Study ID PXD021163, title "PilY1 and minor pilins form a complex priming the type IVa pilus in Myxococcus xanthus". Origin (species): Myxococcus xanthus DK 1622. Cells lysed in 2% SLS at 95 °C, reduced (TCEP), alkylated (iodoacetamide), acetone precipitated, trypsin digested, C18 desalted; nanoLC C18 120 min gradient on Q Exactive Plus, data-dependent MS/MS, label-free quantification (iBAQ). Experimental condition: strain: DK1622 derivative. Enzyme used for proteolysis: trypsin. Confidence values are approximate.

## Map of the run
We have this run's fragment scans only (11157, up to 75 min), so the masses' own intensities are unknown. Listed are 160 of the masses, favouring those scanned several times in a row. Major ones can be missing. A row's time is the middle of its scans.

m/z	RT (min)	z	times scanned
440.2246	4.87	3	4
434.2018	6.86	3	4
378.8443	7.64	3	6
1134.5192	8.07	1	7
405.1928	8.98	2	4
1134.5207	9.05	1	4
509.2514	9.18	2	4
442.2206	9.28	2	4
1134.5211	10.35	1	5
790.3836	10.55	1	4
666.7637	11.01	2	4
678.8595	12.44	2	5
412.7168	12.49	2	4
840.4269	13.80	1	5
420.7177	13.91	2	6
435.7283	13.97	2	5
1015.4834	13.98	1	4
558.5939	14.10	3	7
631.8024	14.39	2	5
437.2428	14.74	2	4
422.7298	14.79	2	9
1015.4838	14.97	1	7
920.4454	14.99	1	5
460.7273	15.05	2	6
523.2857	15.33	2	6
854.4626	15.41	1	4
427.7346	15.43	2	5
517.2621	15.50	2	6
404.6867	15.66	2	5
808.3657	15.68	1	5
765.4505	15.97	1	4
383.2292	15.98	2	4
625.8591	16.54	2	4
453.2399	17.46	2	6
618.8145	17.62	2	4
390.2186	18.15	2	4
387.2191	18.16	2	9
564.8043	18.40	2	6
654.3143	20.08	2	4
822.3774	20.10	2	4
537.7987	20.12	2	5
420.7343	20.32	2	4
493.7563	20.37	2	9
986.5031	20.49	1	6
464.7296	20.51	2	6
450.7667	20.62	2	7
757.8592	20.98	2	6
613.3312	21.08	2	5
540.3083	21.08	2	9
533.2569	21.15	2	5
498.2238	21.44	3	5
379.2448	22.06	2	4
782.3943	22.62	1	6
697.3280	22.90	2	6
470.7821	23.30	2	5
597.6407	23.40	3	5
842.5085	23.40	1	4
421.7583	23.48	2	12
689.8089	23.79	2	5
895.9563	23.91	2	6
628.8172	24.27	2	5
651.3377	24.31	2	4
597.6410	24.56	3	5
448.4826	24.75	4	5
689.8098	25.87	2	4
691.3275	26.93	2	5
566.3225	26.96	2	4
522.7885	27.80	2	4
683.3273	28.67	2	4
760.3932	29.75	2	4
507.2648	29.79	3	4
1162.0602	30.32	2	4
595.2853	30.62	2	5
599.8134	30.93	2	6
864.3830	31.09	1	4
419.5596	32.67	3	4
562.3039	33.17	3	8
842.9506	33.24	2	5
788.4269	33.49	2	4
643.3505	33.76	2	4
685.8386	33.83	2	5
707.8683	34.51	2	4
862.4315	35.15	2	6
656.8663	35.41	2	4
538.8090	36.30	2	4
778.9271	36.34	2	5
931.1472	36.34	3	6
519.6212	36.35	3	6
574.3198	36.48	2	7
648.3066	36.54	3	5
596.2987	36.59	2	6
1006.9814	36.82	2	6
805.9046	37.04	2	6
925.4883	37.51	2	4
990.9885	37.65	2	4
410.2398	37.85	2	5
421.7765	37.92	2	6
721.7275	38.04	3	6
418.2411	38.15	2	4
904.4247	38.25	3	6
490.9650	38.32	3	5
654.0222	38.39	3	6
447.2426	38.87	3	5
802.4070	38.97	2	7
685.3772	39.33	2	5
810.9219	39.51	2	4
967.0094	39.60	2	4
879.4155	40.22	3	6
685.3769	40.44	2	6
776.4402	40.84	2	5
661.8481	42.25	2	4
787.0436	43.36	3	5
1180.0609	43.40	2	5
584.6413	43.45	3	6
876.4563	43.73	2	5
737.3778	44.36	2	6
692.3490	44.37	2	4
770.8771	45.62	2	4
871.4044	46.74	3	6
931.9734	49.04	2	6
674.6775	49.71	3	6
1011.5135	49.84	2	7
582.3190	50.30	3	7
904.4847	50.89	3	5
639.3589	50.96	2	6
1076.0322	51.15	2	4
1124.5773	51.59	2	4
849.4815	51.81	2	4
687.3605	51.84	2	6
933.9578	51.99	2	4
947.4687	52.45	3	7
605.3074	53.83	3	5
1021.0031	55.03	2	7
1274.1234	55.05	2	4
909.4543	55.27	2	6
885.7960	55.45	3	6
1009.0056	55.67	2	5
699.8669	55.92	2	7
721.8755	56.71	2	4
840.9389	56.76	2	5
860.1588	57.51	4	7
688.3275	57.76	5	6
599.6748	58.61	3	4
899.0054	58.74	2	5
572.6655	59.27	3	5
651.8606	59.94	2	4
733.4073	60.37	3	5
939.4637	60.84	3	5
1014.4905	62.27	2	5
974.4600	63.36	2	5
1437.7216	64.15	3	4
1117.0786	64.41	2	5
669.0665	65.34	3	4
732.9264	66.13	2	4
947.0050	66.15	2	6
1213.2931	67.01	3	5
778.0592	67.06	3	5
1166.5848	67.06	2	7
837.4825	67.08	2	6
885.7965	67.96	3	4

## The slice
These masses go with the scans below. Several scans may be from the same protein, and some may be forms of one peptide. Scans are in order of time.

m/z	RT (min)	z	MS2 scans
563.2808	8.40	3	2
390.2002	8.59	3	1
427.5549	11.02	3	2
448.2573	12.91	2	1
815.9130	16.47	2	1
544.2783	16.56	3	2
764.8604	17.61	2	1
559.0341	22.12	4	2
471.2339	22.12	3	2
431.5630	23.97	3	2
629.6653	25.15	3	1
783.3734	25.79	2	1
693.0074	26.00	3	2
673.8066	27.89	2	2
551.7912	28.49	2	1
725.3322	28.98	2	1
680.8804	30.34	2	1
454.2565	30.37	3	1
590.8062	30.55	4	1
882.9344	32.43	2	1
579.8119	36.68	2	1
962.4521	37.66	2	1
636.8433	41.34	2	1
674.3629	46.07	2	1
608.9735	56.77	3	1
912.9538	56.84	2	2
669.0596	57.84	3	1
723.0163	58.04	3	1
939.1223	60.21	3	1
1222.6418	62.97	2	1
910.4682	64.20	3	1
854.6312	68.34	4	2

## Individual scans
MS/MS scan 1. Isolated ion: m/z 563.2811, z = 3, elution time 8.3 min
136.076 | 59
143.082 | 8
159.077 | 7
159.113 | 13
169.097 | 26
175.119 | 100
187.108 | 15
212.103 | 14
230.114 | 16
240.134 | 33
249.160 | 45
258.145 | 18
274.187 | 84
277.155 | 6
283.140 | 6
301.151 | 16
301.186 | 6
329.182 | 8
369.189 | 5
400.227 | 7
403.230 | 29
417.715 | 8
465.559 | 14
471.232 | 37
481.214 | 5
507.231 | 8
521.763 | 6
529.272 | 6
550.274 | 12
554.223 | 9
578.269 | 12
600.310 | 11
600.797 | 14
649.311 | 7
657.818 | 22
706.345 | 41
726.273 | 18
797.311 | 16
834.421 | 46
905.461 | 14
Leading candidate: LYPNTGHAPHAEQPR
Probability correct: 99%
Ions assigned: Imm-Y 136.076, internal TG 159.077, internal AP 169.097, y1 175.119, internal PN 212.103, a2 249.160, b2 277.155, y6²⁺ 369.189, y3 400.227, y7²⁺ 417.715, y13³⁺ 471.232, internal PNTGH 507.231, y9²⁺ 521.763, y4 529.272, y10²⁺ 550.274, internal PNTGHA 578.269, y5 600.310, y11²⁺ 600.797, y12-NH3²⁺ 649.311, y12²⁺ 657.818, y13²⁺ 706.345, y7 834.421, y8 905.461

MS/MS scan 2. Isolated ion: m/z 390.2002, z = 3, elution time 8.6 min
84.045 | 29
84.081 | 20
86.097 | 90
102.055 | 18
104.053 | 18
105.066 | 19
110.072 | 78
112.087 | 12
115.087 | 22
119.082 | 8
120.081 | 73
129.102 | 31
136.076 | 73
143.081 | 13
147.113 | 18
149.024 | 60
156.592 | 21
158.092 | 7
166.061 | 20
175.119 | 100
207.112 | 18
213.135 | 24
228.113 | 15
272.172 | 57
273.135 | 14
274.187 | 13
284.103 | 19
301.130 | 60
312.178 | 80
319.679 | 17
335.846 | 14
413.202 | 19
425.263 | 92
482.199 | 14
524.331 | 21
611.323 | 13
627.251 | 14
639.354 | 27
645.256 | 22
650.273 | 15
Leading candidate: YHTQDVLHR
Probability correct: 99%
Ions assigned: Imm-Q-NH3 84.045, Imm-L/I 86.097, Imm-H 110.072, Imm-R-NH3 112.087, Imm-Y 136.076, y2²⁺ 156.592, y1-NH3 158.092, y1 175.119, y3²⁺ 213.135, a2 273.135, b2 301.130, y2 312.178, y8³⁺ 335.846, y3 425.263, internal HTQD 482.199, y4 524.331, b5-H2O 627.251, y5 639.354

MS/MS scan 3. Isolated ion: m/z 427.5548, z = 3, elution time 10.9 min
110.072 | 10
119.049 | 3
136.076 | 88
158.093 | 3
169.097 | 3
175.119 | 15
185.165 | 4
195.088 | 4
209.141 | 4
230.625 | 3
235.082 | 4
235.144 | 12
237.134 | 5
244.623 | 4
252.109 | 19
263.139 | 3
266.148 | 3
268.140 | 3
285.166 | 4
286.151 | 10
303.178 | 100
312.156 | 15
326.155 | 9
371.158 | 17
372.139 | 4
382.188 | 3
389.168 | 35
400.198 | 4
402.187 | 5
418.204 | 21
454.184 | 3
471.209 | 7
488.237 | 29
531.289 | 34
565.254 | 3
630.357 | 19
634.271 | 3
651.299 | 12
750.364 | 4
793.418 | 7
Leading candidate: NHHVYVLDQR
Probability correct: 99%
Ions assigned: Imm-H 110.072, Imm-Y 136.076, y1-NH3 158.093, y1 175.119, b3²⁺ 195.088, internal HV-CO 209.141, b2-NH3 235.082, internal VY-CO 235.144, internal HV 237.134, b4²⁺ 244.623, b2 252.109, internal VY 263.139, y4²⁺ 266.148, y2-H2O 285.166, y2-NH3 286.151, y2 303.178, b5²⁺ 326.155, b3-H2O 371.158, b3-NH3 372.139, b3 389.168, y3-H2O 400.198, y3 418.204, b4-NH3 471.209, b4 488.237, y4 531.289, y5 630.357, b5-NH3 634.271, b5 651.299, b6 750.364, y6 793.418

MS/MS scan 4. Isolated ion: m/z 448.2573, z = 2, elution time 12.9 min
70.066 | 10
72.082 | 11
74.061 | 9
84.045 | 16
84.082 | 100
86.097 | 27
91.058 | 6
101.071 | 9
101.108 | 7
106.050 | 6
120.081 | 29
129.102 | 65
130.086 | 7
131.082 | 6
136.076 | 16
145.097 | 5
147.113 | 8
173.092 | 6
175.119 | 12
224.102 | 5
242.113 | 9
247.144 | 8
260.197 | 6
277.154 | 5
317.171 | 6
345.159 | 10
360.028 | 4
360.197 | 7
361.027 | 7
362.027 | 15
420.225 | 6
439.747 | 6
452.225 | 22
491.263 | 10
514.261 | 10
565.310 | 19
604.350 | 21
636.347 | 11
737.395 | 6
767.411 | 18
Leading candidate: KYLAC[+57.0215]IK
Probability correct: 99%
Ions assigned: Imm-K-NH3 84.082, Imm-L/I 86.097, a1 101.108, y1-H2O 129.102, y1-NH3 130.086, Imm-Y 136.076, y1 147.113, y2 260.197, internal LAC[+57.0215] 345.159, y3 420.225, p-NH3²⁺ 439.747, y4 491.263, y5 604.350, y6 767.411

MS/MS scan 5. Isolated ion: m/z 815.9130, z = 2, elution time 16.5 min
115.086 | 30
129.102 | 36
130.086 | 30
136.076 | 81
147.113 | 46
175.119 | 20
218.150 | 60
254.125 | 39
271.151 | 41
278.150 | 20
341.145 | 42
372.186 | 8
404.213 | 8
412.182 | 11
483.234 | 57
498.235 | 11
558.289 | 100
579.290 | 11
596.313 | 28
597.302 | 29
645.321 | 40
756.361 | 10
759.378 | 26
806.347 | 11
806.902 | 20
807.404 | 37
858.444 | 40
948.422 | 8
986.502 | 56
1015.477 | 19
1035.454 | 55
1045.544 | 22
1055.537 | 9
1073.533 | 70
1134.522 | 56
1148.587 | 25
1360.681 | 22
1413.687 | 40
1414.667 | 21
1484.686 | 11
Leading candidate: NRPDIYVQSPGGEAK
Probability correct: 99%
Ions assigned: y1-H2O 129.102, y1-NH3 130.086, Imm-Y 136.076, y1 147.113, y2 218.150, b2-NH3 254.125, b2 271.151, internal PGGE 341.145, y4 404.213, internal PGGEA 412.182, b4 483.234, y6 558.289, b5-NH3 579.290, b5 596.313, y7 645.321, y8-NH3 756.361, b6 759.378, p-H2O²⁺ 806.902, p-NH3²⁺ 807.404, b7 858.444, b8 986.502, a9 1045.544, b9-H2O 1055.537, b9 1073.533, y11 1148.587, y13 1360.681, b13 1413.687

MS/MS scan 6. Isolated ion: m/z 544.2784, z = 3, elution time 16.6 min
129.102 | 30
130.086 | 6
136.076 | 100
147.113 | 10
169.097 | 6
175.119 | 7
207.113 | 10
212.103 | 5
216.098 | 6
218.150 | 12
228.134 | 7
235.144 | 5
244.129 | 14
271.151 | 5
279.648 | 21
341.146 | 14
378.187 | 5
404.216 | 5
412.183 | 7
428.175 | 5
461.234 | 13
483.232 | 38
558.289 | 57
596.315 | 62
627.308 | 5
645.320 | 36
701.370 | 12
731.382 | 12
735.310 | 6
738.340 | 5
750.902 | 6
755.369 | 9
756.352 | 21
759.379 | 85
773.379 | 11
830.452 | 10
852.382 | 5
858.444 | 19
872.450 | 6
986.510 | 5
Same neutral mass as scan 5, at another charge and at about the same time. Shared peaks include that scan's b6, b7, b8, y1, y2, y4, y6 and y7.
Leading candidate: NRPDIYVQSPGGEAK
Probability correct: 99%
Ions assigned: y1-H2O 129.102, y1-NH3 130.086, Imm-Y 136.076, y1 147.113, internal PGG 212.103, internal QS 216.098, y2 218.150, internal VQ 228.134, b2 271.151, y6²⁺ 279.648, internal PGGE 341.146, y8-H2O²⁺ 378.187, y4 404.216, internal PGGEA 412.183, y5 461.234, b4 483.232, y6 558.289, b5 596.315, y7-H2O 627.308, y7 645.320, a6 731.382, y8-H2O 755.369, y8-NH3 756.352, b6 759.379, y8 773.379, a7 830.452, b7 858.444, y9 872.450, b8 986.510

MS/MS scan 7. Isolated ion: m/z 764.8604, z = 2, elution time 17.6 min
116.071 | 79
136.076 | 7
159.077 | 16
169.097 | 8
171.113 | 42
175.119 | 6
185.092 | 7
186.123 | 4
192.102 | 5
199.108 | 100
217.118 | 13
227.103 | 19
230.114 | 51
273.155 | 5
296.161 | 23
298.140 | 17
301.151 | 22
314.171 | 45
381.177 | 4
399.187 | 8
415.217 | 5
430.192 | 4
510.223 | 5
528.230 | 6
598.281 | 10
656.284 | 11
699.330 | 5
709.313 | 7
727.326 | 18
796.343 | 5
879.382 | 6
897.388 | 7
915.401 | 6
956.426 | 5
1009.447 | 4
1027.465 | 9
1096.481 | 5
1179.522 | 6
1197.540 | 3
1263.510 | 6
Leading candidate: TGAAPAETEQASTPTP
Probability correct: 99%
Ions assigned: y1 116.071, b2 159.077, internal AP 169.097, y2-H2O 199.108, y2 217.118, b3 230.114, a4 273.155, y3-H2O 296.161, internal PAE 298.140, b4 301.151, y3 314.171, internal PAET 399.187, y4 415.217, internal TEQA 430.192, internal PAETE 528.230, b7 598.281, internal PAETEQ 656.284, b8 699.330, b10 956.426, b11-H2O 1009.447, b11 1027.465, b12-H2O 1096.481, b13-H2O 1197.540

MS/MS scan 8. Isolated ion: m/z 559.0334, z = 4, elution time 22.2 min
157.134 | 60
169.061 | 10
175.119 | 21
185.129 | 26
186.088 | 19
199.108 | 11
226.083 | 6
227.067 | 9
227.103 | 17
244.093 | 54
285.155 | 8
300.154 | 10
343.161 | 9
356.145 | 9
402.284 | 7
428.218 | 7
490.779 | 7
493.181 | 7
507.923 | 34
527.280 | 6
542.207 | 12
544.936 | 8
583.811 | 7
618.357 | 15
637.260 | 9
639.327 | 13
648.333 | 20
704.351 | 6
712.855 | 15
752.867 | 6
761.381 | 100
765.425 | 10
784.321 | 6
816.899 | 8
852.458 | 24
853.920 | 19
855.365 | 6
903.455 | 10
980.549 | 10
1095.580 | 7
Leading candidate: ALDQVGQPEEADKSFSEVKR
Probability correct: 99%
Ions assigned: a2 157.134, y1 175.119, b2 185.129, internal GQ 186.088, internal PE-CO 199.108, internal PE 227.103, internal DQ 244.093, internal QVG 285.155, b3 300.154, internal DQV 343.161, internal PEE 356.145, y3 402.284, b4 428.218, y8²⁺ 490.779, y13³⁺ 507.923, b5 527.280, internal PEEAD 542.207, y10²⁺ 583.811, y5 618.357, y11-H2O²⁺ 639.327, y11²⁺ 648.333, y12²⁺ 712.855, y13-NH3²⁺ 752.867, y13²⁺ 761.381, y6 765.425, y14-NH3²⁺ 816.899, y7 852.458, y15²⁺ 853.920, y16²⁺ 903.455, y8 980.549, y9 1095.580

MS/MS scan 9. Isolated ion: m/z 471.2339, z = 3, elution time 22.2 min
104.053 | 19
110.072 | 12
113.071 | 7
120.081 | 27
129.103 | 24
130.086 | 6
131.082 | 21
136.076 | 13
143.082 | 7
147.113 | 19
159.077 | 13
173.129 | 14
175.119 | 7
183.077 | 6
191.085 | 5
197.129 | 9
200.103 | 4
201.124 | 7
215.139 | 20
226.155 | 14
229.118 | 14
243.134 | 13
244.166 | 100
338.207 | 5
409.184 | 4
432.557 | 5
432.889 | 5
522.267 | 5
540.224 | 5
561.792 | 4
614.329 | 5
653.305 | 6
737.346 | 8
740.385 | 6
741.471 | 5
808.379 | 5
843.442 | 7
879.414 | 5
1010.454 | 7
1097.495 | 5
Leading candidate: ASMAAHELLEDPK
Probability correct: 90%
Ions assigned: Imm-M 104.053, Imm-H 110.072, y1-H2O 129.103, y1-NH3 130.086, a2 131.082, internal AA 143.082, y1 147.113, b2 159.077, internal EL-CO 215.139, y2-H2O 226.155, internal EL 243.134, y2 244.166, internal AAHE 409.184, y10²⁺ 561.792, y7 843.442

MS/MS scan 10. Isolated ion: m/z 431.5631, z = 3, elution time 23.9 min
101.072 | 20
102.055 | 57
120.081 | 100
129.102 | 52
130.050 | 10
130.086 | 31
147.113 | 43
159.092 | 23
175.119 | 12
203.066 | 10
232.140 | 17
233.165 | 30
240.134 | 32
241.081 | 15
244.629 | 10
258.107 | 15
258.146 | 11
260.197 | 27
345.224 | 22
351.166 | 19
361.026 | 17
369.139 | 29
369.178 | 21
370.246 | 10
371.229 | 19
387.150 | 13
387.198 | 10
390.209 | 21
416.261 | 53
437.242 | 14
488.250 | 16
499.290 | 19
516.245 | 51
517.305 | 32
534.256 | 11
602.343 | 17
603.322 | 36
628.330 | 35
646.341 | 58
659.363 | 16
Leading candidate: EKEFLEEQLK
Probability correct: 99%
Ions assigned: Imm-Q 101.072, a1 102.055, Imm-F 120.081, y1-H2O 129.102, y1-NH3 130.086, y1 147.113, b2-H2O 240.134, internal EQ 258.107, b2 258.146, y2 260.197, internal EEQ-H2O 369.139, b3-H2O 369.178, y3-H2O 370.246, y3-NH3 371.229, internal EEQ 387.150, y4-H2O 499.290, b4-H2O 516.245, b4 534.256, y5-H2O 628.330, y5 646.341

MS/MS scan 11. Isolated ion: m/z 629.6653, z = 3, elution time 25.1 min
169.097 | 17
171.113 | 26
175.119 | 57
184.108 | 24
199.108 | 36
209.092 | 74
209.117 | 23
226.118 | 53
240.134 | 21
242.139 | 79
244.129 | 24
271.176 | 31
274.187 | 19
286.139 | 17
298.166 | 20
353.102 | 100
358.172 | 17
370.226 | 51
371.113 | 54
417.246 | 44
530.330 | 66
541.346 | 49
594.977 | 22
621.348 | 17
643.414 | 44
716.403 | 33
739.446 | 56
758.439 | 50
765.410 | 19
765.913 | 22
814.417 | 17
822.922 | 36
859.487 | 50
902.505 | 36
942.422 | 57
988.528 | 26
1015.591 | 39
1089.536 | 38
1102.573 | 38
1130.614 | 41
Leading candidate: NKDGLEKNETDIILER
Probability correct: 99%
Ions assigned: y1 175.119, b2-NH3 226.118, internal DGL 286.139, b3 358.172, y3 417.246, y4 530.330, y5 643.414, y6 758.439, y13²⁺ 765.410, y13²⁺ iso1 765.913, y14-NH3²⁺ 814.417, y14²⁺ 822.922, y7 859.487, y8 988.528, y9 1102.573

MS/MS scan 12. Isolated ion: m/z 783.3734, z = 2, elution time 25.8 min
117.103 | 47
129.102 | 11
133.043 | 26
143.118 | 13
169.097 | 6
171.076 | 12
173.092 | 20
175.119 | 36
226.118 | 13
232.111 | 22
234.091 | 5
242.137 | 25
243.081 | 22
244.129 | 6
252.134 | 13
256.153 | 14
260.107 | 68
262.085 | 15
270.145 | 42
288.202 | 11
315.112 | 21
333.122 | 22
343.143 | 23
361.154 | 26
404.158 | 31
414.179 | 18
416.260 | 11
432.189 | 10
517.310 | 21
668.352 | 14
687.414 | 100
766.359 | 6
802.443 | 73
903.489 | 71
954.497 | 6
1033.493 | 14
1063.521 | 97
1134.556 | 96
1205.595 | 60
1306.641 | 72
Leading candidate: VC[+57.0215]TAAC[+57.0215]TDGLTQLR
Probability correct: 99%
Ions assigned: Imm-C(cam) 133.043, internal TA 173.092, y1 175.119, internal TAA-H2O 226.118, a2 232.111, internal C[+57.0215]T-CO 234.091, internal TAA 244.129, b2 260.107, internal C[+57.0215]T 262.085, y2 288.202, internal C[+57.0215]TA-H2O 315.112, internal C[+57.0215]TA 333.122, b3-H2O 343.143, b3 361.154, internal C[+57.0215]TAA 404.158, b4-H2O 414.179, y3 416.260, b4 432.189, y4 517.310, y6 687.414, y7 802.443, y8 903.489, y9 1063.521, y10 1134.556, y11 1205.595, y12 1306.641

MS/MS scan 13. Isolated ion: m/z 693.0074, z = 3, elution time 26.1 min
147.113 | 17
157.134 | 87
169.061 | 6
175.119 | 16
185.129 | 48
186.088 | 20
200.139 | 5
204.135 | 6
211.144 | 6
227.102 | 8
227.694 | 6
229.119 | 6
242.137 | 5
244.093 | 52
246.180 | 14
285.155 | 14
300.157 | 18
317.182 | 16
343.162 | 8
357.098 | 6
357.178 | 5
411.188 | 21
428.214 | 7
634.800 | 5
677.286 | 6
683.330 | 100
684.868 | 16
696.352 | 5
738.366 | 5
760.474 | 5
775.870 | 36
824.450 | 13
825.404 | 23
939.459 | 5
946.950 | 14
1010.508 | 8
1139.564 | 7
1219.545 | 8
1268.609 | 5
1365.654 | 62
Relative to scan 8, this peptide measures about 156.10 Da lighter. Shared peaks include scan 8's b2, b3 and b4. Moved by the same mass, divided by the ion's charge: scan 8's y3 to 246.180 (y2 here), y7 to 696.352 (y6 here), y8 to 824.450 (y7 here), y12²⁺ to 634.800 (y11²⁺ here), y13²⁺ to 683.330 (y12²⁺ here).
Leading candidate: ALDQVGQPEEADKSFSEVK
Probability correct: 99%
Ions assigned: y1 147.113, a2 157.134, b2 185.129, internal GQ 186.088, internal PE 227.102, internal LD 229.119, internal DQ 244.093, y2 246.180, internal QVG 285.155, b3 300.157, internal DQV 343.162, internal LDQ 357.178, b4-NH3 411.188, b4 428.214, y11²⁺ 634.800, y12²⁺ 683.330, y6 696.352, y13-H2O²⁺ 738.366, y14²⁺ 775.870, y7 824.450, y15²⁺ 825.404, y17²⁺ 946.950, y9 1010.508, y10 1139.564, y11 1268.609, y12 1365.654

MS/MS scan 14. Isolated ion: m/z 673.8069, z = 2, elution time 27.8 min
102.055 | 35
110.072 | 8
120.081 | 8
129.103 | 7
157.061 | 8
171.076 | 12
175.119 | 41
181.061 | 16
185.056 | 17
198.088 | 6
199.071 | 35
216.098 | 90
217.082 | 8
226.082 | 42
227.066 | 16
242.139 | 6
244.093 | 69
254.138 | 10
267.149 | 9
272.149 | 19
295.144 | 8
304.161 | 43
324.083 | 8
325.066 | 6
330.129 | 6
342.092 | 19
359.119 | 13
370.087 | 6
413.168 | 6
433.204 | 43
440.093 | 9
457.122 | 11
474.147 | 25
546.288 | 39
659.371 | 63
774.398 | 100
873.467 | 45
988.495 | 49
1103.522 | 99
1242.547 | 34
Leading candidate: NEDDVDLIEER
Probability correct: 99%
Ions assigned: Imm-E 102.055, y1 175.119, a2 216.098, b2-H2O 226.082, b2-NH3 227.066, b2 244.093, y2 304.161, internal DDV 330.129, b3-NH3 342.092, b3 359.119, y3 433.204, b4-NH3 457.122, b4 474.147, y4 546.288, y5 659.371, y6 774.398, y7 873.467, y8 988.495, y9 1103.522

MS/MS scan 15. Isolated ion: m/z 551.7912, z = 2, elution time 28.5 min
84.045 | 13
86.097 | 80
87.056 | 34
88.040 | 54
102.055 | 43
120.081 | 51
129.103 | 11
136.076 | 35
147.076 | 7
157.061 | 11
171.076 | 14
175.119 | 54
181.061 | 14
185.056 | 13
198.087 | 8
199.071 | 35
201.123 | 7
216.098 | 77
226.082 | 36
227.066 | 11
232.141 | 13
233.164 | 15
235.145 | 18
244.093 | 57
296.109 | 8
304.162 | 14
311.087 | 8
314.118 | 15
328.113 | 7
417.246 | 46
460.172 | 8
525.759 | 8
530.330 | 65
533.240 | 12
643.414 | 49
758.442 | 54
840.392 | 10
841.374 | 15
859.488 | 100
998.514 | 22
Against scan 11, the neutral mass is about 784.41 Da lighter. Shared peaks include that scan's y1, y3, y4, y5, y6 and y7.
Leading candidate: NETDIILER
Probability correct: 99%
Ions assigned: Imm-E-H2O 84.045, Imm-L/I 86.097, a1 87.056, Imm-D 88.040, Imm-E 102.055, y1 175.119, a2 216.098, b2-H2O 226.082, b2-NH3 227.066, b2 244.093, y2 304.162, b3-NH3 328.113, y3 417.246, b4 460.172, y4 530.330, y5 643.414, y6 758.442, y7 859.488

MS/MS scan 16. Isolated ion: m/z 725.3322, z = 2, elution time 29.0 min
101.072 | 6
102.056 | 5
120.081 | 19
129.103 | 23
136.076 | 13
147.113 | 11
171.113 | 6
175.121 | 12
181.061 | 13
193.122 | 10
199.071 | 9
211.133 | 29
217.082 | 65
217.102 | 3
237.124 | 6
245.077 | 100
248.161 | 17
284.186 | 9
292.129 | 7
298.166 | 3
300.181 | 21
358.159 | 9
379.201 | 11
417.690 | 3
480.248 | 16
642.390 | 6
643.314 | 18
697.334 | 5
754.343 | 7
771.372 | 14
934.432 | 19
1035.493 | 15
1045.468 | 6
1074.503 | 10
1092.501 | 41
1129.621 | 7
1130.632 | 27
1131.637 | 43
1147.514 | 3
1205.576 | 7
Leading candidate: DELGTYQYTMTK
Probability correct: 99%
Ions assigned: Imm-Q 101.072, Imm-E 102.056, y1-H2O 129.103, Imm-Y 136.076, y1 147.113, internal LG 171.113, a2 217.082, b2 245.077, y2 248.161, internal YQ 292.129, b3 358.159, y3 379.201, y4 480.248, y5 643.314, y6-NH3 754.343, y6 771.372, y7 934.432, y8 1035.493, y9-H2O 1074.503, y9 1092.501, y10 1205.576

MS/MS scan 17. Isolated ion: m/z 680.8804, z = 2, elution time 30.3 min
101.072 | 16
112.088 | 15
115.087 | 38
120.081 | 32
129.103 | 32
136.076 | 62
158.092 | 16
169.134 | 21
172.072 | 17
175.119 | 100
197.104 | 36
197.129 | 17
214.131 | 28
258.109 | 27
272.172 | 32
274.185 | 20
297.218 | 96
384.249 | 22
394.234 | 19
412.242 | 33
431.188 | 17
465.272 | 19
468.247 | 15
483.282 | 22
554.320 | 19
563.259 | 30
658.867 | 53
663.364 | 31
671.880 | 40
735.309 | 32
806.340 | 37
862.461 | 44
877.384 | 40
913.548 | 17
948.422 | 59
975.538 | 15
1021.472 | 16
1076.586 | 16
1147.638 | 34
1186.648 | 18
Leading candidate: GRATISTLLSGER
Probability correct: 99%
Ions assigned: Imm-R-NH3 112.088, y1-NH3 158.092, y1 175.119, b2-NH3 197.104, b2 214.131, y4-NH3 431.188, p-H2O²⁺ 671.880, y8 862.461, b9 913.548, y9 975.538, y10 1076.586, y11 1147.638, b12 1186.648

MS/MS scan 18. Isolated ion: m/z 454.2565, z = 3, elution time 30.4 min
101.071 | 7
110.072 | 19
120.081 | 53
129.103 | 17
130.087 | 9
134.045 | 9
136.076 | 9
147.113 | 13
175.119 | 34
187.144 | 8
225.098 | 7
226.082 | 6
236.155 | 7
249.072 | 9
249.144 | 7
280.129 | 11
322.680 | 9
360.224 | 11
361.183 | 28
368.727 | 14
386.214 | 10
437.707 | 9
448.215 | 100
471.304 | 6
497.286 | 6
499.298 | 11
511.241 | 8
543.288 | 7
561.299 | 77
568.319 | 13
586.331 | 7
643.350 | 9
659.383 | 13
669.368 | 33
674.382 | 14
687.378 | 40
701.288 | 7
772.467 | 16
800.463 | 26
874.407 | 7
Leading candidate: GRATISTLLSGER
Probability correct: 99%
Ions assigned: y1 175.119, y3 361.183, b4 386.214, y4 448.215, a5 471.304, b5 499.298, y5-H2O 543.288, y5 561.299, b6-H2O 568.319, b6 586.331, a7 659.383, b7-H2O 669.368, y6 674.382, b7 687.378, a8 772.467, b8 800.463

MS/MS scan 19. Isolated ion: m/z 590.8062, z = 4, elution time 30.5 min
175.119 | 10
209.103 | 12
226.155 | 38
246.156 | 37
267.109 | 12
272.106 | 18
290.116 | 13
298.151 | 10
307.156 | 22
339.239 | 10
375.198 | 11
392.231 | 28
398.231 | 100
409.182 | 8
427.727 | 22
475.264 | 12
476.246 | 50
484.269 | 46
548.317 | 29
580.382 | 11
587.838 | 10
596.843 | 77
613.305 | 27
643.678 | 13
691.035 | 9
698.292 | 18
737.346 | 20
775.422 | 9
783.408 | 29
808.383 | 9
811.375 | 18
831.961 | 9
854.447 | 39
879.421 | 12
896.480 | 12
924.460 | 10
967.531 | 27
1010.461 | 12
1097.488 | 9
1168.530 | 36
Leading candidate: ASMAAHELLEDPKLAGLHTEAR
Probability correct: 99%
Ions assigned: y1 175.119, internal AH 209.103, internal PK 226.155, y2 246.156, internal HE 267.109, b3-H2O 272.106, b3 290.116, y5-H2O²⁺ 298.151, y5²⁺ 307.156, internal PKL 339.239, y3 375.198, y11³⁺ 398.231, internal AAHE 409.182, y8²⁺ 427.727, y9-H2O²⁺ 475.264, y4 476.246, y9²⁺ 484.269, y10²⁺ 548.317, internal PKLAGL 580.382, y11-H2O²⁺ 587.838, y11²⁺ 596.843, y5 613.305, y17³⁺ 643.678, y19³⁺ 691.035, b7 698.292, y14²⁺ 775.422, y7 783.408, b8 811.375, y15²⁺ 831.961, y8 854.447, y16²⁺ 896.480, b9 924.460, y9 967.531, b11 1168.530

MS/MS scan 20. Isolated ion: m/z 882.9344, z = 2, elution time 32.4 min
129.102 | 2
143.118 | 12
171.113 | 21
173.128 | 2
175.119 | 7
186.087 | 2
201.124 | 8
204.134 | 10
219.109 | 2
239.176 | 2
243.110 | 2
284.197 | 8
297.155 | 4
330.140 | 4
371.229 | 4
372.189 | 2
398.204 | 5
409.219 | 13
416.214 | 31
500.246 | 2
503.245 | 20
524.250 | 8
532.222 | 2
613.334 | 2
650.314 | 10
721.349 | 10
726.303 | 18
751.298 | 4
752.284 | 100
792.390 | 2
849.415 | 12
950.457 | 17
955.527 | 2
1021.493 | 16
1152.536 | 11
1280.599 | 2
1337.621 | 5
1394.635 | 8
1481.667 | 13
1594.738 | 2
Leading candidate: AVISGGQMATGAAFSPDGK
Probability correct: 99%
Ions assigned: y1-H2O 129.102, a2 143.118, b2 171.113, internal IS-CO 173.128, internal GQ 186.087, internal IS 201.124, y2 204.134, internal GGQ 243.110, b3 284.197, internal SGGQ 330.140, b4 371.229, y4-H2O 398.204, y4 416.214, y5 503.245, b7 613.334, y6 650.314, y7 721.349, y8 792.390, y9 849.415, y10 950.457, y11 1021.493, y12 1152.536, y13 1280.599, y14 1337.621, y15 1394.635, y16 1481.667

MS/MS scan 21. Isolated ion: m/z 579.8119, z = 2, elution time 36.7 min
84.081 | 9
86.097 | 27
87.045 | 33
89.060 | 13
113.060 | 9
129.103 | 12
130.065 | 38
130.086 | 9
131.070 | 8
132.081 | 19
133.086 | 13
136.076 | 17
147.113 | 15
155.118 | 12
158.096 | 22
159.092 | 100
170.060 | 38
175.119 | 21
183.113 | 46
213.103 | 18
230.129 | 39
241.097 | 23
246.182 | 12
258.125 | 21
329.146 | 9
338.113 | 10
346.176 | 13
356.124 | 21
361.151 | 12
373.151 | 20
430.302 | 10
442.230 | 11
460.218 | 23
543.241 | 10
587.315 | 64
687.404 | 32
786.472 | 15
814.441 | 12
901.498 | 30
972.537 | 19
Leading candidate: WADVGAEALVK
Probability correct: 99%
Ions assigned: Imm-K-NH3 84.081, Imm-L/I 86.097, y1-H2O 129.103, y1-NH3 130.086, y1 147.113, Imm-W 159.092, a2 230.129, y2 246.182, b2 258.125, internal GAEA 329.146, b3 373.151, y4 430.302, y7 687.404, y8 786.472, y9 901.498, y10 972.537

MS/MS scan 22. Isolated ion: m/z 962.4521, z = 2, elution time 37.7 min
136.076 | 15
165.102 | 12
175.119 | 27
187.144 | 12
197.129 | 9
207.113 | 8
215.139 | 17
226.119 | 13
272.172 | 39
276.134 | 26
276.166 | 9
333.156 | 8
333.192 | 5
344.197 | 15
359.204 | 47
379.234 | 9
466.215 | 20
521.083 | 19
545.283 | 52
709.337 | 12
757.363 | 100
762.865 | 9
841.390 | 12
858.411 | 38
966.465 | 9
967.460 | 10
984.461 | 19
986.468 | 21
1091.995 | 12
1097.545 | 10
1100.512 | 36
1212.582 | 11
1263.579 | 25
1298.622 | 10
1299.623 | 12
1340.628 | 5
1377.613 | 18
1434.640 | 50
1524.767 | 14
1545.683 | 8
Leading candidate: LTFQGNYNQTPDWSPR
Probability correct: 99%
Ions assigned: Imm-Y 136.076, y1 175.119, a2 187.144, b2-H2O 197.129, b2 215.139, y2 272.172, internal FQ 276.134, internal FQG 333.156, b3-H2O 344.197, y3 359.204, y4 545.283, y6 757.363, y7-NH3 841.390, y7 858.411, y8 986.468, y9 1100.512, y10 1263.579, y11 1377.613, y12 1434.640, y13-NH3 1545.683

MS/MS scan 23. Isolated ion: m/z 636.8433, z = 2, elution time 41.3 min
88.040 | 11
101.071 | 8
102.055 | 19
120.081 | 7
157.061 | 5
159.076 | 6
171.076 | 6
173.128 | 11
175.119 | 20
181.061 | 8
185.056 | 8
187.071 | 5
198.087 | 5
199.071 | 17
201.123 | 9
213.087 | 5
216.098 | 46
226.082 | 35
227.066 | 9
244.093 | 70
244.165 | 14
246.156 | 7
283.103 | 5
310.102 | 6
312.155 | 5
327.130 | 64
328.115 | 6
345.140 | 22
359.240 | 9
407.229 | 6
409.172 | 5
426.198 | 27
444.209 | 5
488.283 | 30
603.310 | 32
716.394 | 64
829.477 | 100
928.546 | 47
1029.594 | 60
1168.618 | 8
Leading candidate: NETVILDEIAR
Probability correct: 99%
Ions assigned: Imm-D 88.040, Imm-E 102.055, internal TV-CO 173.128, y1 175.119, internal TV 201.123, a2 216.098, b2-H2O 226.082, b2-NH3 227.066, b2 244.093, y2 246.156, b3-H2O 327.130, b3-NH3 328.115, b3 345.140, y3 359.240, b4-H2O 426.198, b4 444.209, y4 488.283, y5 603.310, y6 716.394, y7 829.477, y8 928.546, y9 1029.594

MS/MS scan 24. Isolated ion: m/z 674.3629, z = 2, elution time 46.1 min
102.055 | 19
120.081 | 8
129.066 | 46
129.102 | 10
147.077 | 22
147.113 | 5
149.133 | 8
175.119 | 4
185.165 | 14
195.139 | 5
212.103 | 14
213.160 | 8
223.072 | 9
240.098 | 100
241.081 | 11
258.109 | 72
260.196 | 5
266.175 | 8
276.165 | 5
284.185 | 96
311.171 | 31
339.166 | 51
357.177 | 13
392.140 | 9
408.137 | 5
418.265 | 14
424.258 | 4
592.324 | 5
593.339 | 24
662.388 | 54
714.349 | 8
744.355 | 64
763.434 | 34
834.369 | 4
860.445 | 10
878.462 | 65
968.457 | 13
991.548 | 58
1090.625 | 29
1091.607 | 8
Leading candidate: EQVIDTPFGTLK
Probability correct: 99%
Ions assigned: a1 102.055, Imm-F 120.081, y1-H2O 129.102, y1 147.113, internal VI-CO 185.165, internal VI 213.160, b2-H2O 240.098, b2-NH3 241.081, b2 258.109, y2 260.196, b3-H2O 339.166, b3 357.177, y4 418.265, y6 662.388, y7 763.434, y8-H2O 860.445, y8 878.462, y9 991.548, y10 1090.625

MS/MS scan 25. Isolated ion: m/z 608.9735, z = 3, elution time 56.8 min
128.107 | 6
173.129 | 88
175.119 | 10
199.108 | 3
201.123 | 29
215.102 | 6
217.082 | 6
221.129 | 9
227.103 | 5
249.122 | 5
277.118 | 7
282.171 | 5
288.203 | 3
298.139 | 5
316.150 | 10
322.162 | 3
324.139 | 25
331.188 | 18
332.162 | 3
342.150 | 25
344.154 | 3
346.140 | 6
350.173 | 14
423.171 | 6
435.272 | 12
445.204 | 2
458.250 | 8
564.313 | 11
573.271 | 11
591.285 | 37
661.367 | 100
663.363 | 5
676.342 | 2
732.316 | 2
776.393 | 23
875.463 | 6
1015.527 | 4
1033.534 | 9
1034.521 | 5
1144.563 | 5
Leading candidate: SIVDTFEGTVDPEFIR
Probability correct: 98%
Ions assigned: a2 173.129, y1 175.119, internal PE-CO 199.108, b2 201.123, internal VD 215.102, internal DT 217.082, internal TF-CO 221.129, internal PE 227.103, internal TF 249.122, internal FE 277.118, y2 288.203, internal VDT-H2O 298.139, internal VDT 316.150, y5²⁺ 331.188, y3 435.272, y4 564.313, y10-NH3²⁺ 573.271, y5 661.367, y6 776.393, y7 875.463, y9-H2O 1015.527, y9 1033.534, y10-H2O 1144.563

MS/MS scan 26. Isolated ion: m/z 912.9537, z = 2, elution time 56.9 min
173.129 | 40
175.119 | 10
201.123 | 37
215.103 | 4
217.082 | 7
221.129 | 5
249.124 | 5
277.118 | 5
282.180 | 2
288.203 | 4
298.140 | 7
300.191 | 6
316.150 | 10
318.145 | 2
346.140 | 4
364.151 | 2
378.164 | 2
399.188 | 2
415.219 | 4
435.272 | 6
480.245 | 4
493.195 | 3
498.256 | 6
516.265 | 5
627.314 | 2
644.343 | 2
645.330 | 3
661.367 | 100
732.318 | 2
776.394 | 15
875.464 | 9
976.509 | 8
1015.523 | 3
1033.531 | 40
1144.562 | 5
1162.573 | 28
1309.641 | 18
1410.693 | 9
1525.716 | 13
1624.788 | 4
Same neutral mass as scan 25, in a different charge state and at about the same time. Shared peaks include that scan's b2, y1, y2, y3, y5, y6, y7 and y9.
Leading candidate: SIVDTFEGTVDPEFIR
Probability correct: 99%
Ions assigned: a2 173.129, y1 175.119, b2 201.123, internal VD 215.103, internal DT 217.082, internal TF-CO 221.129, internal TF 249.124, internal FE 277.118, b3-H2O 282.180, y2 288.203, internal VDT-H2O 298.140, b3 300.191, internal VDT 316.150, internal DTF-H2O 346.140, internal DTF 364.151, internal TFE 378.164, b4 415.219, y3 435.272, y8-NH3²⁺ 480.245, internal DTFE 493.195, b5-H2O 498.256, b5 516.265, y5-NH3 644.343, b6-H2O 645.330, y5 661.367, y6 776.394, y7 875.464, y8 976.509, y9-H2O 1015.523, y9 1033.531, y10-H2O 1144.562, y10 1162.573, y11 1309.641, y12 1410.693, y13 1525.716, y14 1624.788

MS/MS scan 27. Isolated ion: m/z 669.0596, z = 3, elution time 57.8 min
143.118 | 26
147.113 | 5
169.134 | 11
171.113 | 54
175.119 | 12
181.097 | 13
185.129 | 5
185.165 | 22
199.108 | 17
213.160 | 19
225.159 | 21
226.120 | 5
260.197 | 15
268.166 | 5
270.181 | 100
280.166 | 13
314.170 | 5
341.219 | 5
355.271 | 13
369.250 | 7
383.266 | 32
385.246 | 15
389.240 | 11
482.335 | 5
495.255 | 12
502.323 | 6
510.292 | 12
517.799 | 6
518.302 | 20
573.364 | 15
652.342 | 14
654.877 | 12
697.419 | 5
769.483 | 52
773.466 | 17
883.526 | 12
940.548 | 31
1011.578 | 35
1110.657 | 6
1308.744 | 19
Leading candidate: GLVLVGSAPTVAGNPVALELK
Probability correct: 99%
Ions assigned: a2 143.118, y1 147.113, b2 171.113, internal PT-H2O 181.097, internal AL 185.129, internal LV-CO 185.165, internal PT 199.108, internal LV 213.160, y2 260.197, internal PVA 268.166, b3 270.181, internal ALE 314.170, a4 355.271, internal VLVG 369.250, b4 383.266, y7²⁺ 385.246, y3 389.240, b5 482.335, y4 502.323, internal PVALE 510.292, y5 573.364, y13²⁺ 654.877, b8 697.419, y7 769.483, y8 883.526, y9 940.548, y10 1011.578, y11 1110.657, y13 1308.744

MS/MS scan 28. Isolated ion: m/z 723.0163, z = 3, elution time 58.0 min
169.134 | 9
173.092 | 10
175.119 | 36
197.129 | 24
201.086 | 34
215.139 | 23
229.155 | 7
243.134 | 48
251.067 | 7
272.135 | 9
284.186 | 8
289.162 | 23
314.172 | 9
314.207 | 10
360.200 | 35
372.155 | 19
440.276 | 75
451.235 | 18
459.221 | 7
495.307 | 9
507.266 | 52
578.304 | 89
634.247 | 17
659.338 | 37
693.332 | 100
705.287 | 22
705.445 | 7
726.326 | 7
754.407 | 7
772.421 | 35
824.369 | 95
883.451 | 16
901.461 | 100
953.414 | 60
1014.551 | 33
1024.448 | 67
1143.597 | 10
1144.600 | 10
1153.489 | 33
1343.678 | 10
Leading candidate: KTNDSILELEAEMDAFANR
Probability correct: 99%
Ions assigned: internal EA-CO 173.092, y1 175.119, internal EA 201.086, internal LE-CO 215.139, internal LE 243.134, y2-NH3 272.135, y2 289.162, internal LEA 314.172, internal SIL 314.207, y3 360.200, b8²⁺ 451.235, b4 459.221, y4 507.266, y5 578.304, b6 659.338, y6 693.332, b7-H2O 754.407, b7 772.421, y7 824.369, b8-H2O 883.451, b8 901.461, y8 953.414, b9 1014.551, y9 1024.448, b10 1143.597, b10 iso1 1144.600, y10 1153.489, b12 1343.678

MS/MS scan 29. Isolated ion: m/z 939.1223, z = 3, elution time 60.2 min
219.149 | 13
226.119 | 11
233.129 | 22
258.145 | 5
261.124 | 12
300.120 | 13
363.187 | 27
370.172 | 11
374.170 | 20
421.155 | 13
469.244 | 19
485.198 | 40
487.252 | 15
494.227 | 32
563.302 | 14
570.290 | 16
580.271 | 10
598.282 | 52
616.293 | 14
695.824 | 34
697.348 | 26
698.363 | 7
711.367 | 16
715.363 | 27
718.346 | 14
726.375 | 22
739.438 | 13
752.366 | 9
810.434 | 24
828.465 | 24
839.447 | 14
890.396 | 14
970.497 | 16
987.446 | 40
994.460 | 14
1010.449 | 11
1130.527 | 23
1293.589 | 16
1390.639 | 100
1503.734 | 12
Leading candidate: TGGATVEVIPSDGQLPYC[+57.0215]MLYTVSEK
Probability correct: 99%
Ions assigned: internal PY-CO 233.129, y2-H2O 258.145, internal PY 261.124, internal PSD 300.120, y3 363.187, b5-H2O 370.172, internal PYC[+57.0215] 421.155, b6-H2O 469.244, internal PSDGQ 485.198, b6 487.252, y5 563.302, b7-H2O 598.282, b7 616.293, y11²⁺ 695.824, b8-H2O 697.348, b8 715.363, y6 726.375, y12²⁺ 752.366, b9-H2O 810.434, y7 839.447, y8 970.497, y17²⁺ 994.460, y9 1130.527, y10 1293.589, y11 1390.639, y12 1503.734

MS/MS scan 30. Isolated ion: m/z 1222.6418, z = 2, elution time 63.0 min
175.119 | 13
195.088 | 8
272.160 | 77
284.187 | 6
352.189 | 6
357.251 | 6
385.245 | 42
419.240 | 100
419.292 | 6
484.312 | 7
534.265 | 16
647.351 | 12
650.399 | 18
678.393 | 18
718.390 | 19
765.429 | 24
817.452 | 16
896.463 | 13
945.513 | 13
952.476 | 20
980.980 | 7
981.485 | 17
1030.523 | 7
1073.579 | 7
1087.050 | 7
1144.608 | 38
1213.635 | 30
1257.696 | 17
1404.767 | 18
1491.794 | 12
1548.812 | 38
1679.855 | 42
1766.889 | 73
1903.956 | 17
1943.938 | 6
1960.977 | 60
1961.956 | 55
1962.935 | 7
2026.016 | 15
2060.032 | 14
Leading candidate: SAILVGHSMGSFIAQQVALDFPR
Probability correct: 99%
Ions assigned: y1 175.119, internal GH 195.088, b3 272.160, a4 357.251, b4 385.245, y3 419.240, b5 484.312, y4 534.265, y5 647.351, a7 650.399, b7 678.393, y6 718.390, b8 765.429, y7 817.452, b9 896.463, y8 945.513, y17²⁺ 952.476, y18²⁺ 980.980, y19²⁺ 1030.523, y9 1073.579, b21²⁺ 1087.050, y10 1144.608, p-H2O²⁺ 1213.635, y11 1257.696, y12 1404.767, y13 1491.794, y14 1548.812, y15 1679.855, y16 1766.889, y17 1903.956, y18-NH3 1943.938, y18 1960.977, b20 2026.016, y19 2060.032

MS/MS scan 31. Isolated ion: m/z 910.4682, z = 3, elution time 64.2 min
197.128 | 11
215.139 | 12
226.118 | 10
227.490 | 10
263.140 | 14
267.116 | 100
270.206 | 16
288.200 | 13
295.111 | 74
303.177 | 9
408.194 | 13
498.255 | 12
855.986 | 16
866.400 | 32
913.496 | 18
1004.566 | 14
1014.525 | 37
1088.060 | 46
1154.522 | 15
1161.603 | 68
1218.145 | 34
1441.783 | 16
Leading candidate: MYIFFSDDRIPAGPVAQQLYELR
Probability correct: 90%
Ions assigned: internal PV 197.128, internal PAG 226.118, a2 267.116, y2 288.200, b2 295.111, b3 408.194, y15²⁺ 855.986, y16²⁺ 913.496, y18²⁺ 1014.525, y19²⁺ 1088.060, y20²⁺ 1161.603, y21²⁺ 1218.145, y13 1441.783

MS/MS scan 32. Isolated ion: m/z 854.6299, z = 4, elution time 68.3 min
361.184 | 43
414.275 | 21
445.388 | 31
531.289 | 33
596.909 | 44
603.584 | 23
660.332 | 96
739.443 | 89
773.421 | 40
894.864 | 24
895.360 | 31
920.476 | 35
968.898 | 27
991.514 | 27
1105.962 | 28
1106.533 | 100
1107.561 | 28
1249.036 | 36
Leading candidate: GHGDSTRPAC[+57.0215]C[+57.0215]YTQQSFAADVDAFLEAVGER
Probability correct: 90%
Ions assigned: y3 361.184, y5 531.289, y6 660.332, y7 773.421, b16-H2O²⁺ 894.864, b16-NH3²⁺ 895.360, y8 920.476, b17-NH3²⁺ 968.898, y9 991.514, b20²⁺ 1105.962, y10 1106.533

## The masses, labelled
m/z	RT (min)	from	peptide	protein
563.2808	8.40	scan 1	LYPNTGHAPHAEQPR	Hydrolase, alpha/beta fold family (Q1DFU0)
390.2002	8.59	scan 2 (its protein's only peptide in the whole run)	YHTQDVLHR	thrS (rests on one peptide)
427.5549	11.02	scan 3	NHHVYVLDQR	Hydrolase, alpha/beta fold family (Q1DFU0)
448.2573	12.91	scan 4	KYLAC[+57.0215]IK	Lipoprotein (Q1D1D6)
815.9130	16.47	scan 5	NRPDIYVQSPGGEAK	tolB
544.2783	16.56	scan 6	NRPDIYVQSPGGEAK	tolB
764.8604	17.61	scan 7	TGAAPAETEQASTPTP	Lipoprotein (Q1D427)
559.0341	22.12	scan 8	ALDQVGQPEEADKSFSEVKR	Tetratricopeptide repeat protein (Q1D9B3)
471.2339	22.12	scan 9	ASMAAHELLEDPK	Tetratricopeptide repeat protein (Q1D9B3)
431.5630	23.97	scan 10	EKEFLEEQLK	Tetratricopeptide repeat protein (Q1D9B3)
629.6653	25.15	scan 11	NKDGLEKNETDIILER	Tetratricopeptide repeat protein (Q1D9B3)
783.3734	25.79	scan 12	VC[+57.0215]TAAC[+57.0215]TDGLTQLR	Lipoprotein (Q1D1D6)
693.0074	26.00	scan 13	ALDQVGQPEEADKSFSEVK	Tetratricopeptide repeat protein (Q1D9B3)
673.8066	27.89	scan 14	NEDDVDLIEER	Flp pilus assembly protein CpaB (Q1D3F5)
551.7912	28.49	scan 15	NETDIILER	Tetratricopeptide repeat protein (Q1D9B3)
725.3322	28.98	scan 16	DELGTYQYTMTK	Tetratricopeptide repeat protein (Q1D9B3)
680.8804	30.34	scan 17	GRATISTLLSGER	Flp pilus assembly protein CpaB (Q1D3F5)
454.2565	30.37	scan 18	GRATISTLLSGER	Flp pilus assembly protein CpaB (Q1D3F5)
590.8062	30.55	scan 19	ASMAAHELLEDPKLAGLHTEAR	Tetratricopeptide repeat protein (Q1D9B3)
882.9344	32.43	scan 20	AVISGGQMATGAAFSPDGK	tolB
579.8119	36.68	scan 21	WADVGAEALVK	tolB
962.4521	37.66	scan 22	LTFQGNYNQTPDWSPR	tolB
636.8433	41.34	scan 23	NETVILDEIAR	Tetratricopeptide repeat protein (Q1D9B3)
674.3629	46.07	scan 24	EQVIDTPFGTLK	Lipoprotein (Q1D427)
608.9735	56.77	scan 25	SIVDTFEGTVDPEFIR	Hydrolase, alpha/beta fold family (Q1DFU0)
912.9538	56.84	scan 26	SIVDTFEGTVDPEFIR	Hydrolase, alpha/beta fold family (Q1DFU0)
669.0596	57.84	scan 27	GLVLVGSAPTVAGNPVALELK	Hydrolase, alpha/beta fold family (Q1DFU0)
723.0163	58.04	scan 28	KTNDSILELEAEMDAFANR	Tetratricopeptide repeat protein (Q1D9B3)
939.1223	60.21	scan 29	TGGATVEVIPSDGQLPYC[+57.0215]MLYTVSEK	Uncharacterized protein (Q1D0Q6)
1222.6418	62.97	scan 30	SAILVGHSMGSFIAQQVALDFPR	Hydrolase, alpha/beta fold family (Q1DFU0)
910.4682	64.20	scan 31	MYIFFSDDRIPAGPVAQQLYELR	Uncharacterized protein (Q1D0Q6)
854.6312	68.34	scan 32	GHGDSTRPAC[+57.0215]C[+57.0215]YTQQSFAADVDAFLEAVGER	Hydrolase, alpha/beta fold family (Q1DFU0)

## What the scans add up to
- Scans 1, 3, 25, 26, 27, 30 and 32: 6 peptides of Hydrolase, alpha/beta fold family (MXAN_0201, Q1DFU0). These scans cover residues 97-160, 164-200 and 284-298 of its 314 residues.
- Scans 4 and 12: 2 peptides of Lipoprotein (MXAN_5390, Q1D1D6). These scans cover residues 30-36 and 65-78 of its 88 residues.
- Scans 5, 6, 20, 21 and 22: 4 peptides of Tol-Pal system protein TolB (tolB, Q1D0D0). These scans cover residues 94-104, 218-251 and 323-338 of its 431 residues.
- Scans 7 and 24: 2 peptides of Lipoprotein (MXAN_4425, Q1D427). These scans cover residues 109-120 and 148-163 of its 163 residues.
- Scans 8, 9, 10, 11, 13, 15, 16, 19, 23 and 28: 10 peptides of Tetratricopeptide repeat protein (MXAN_2541, Q1D9B3). These scans cover residues 161-182, 231-241, 269-288, 495-510, 523-541, 602-611 and 644-655 of its 673 residues.
- Scans 14, 17 and 18: 2 peptides of Flp pilus assembly protein CpaB (MXAN_4652, Q1D3F5). These scans cover residues 220-243 of its 271 residues.
- Scans 29 and 31: 2 peptides of Uncharacterized protein (MXAN_5628, Q1D0Q6). These scans cover residues 90-115 and 154-176 of its 246 residues.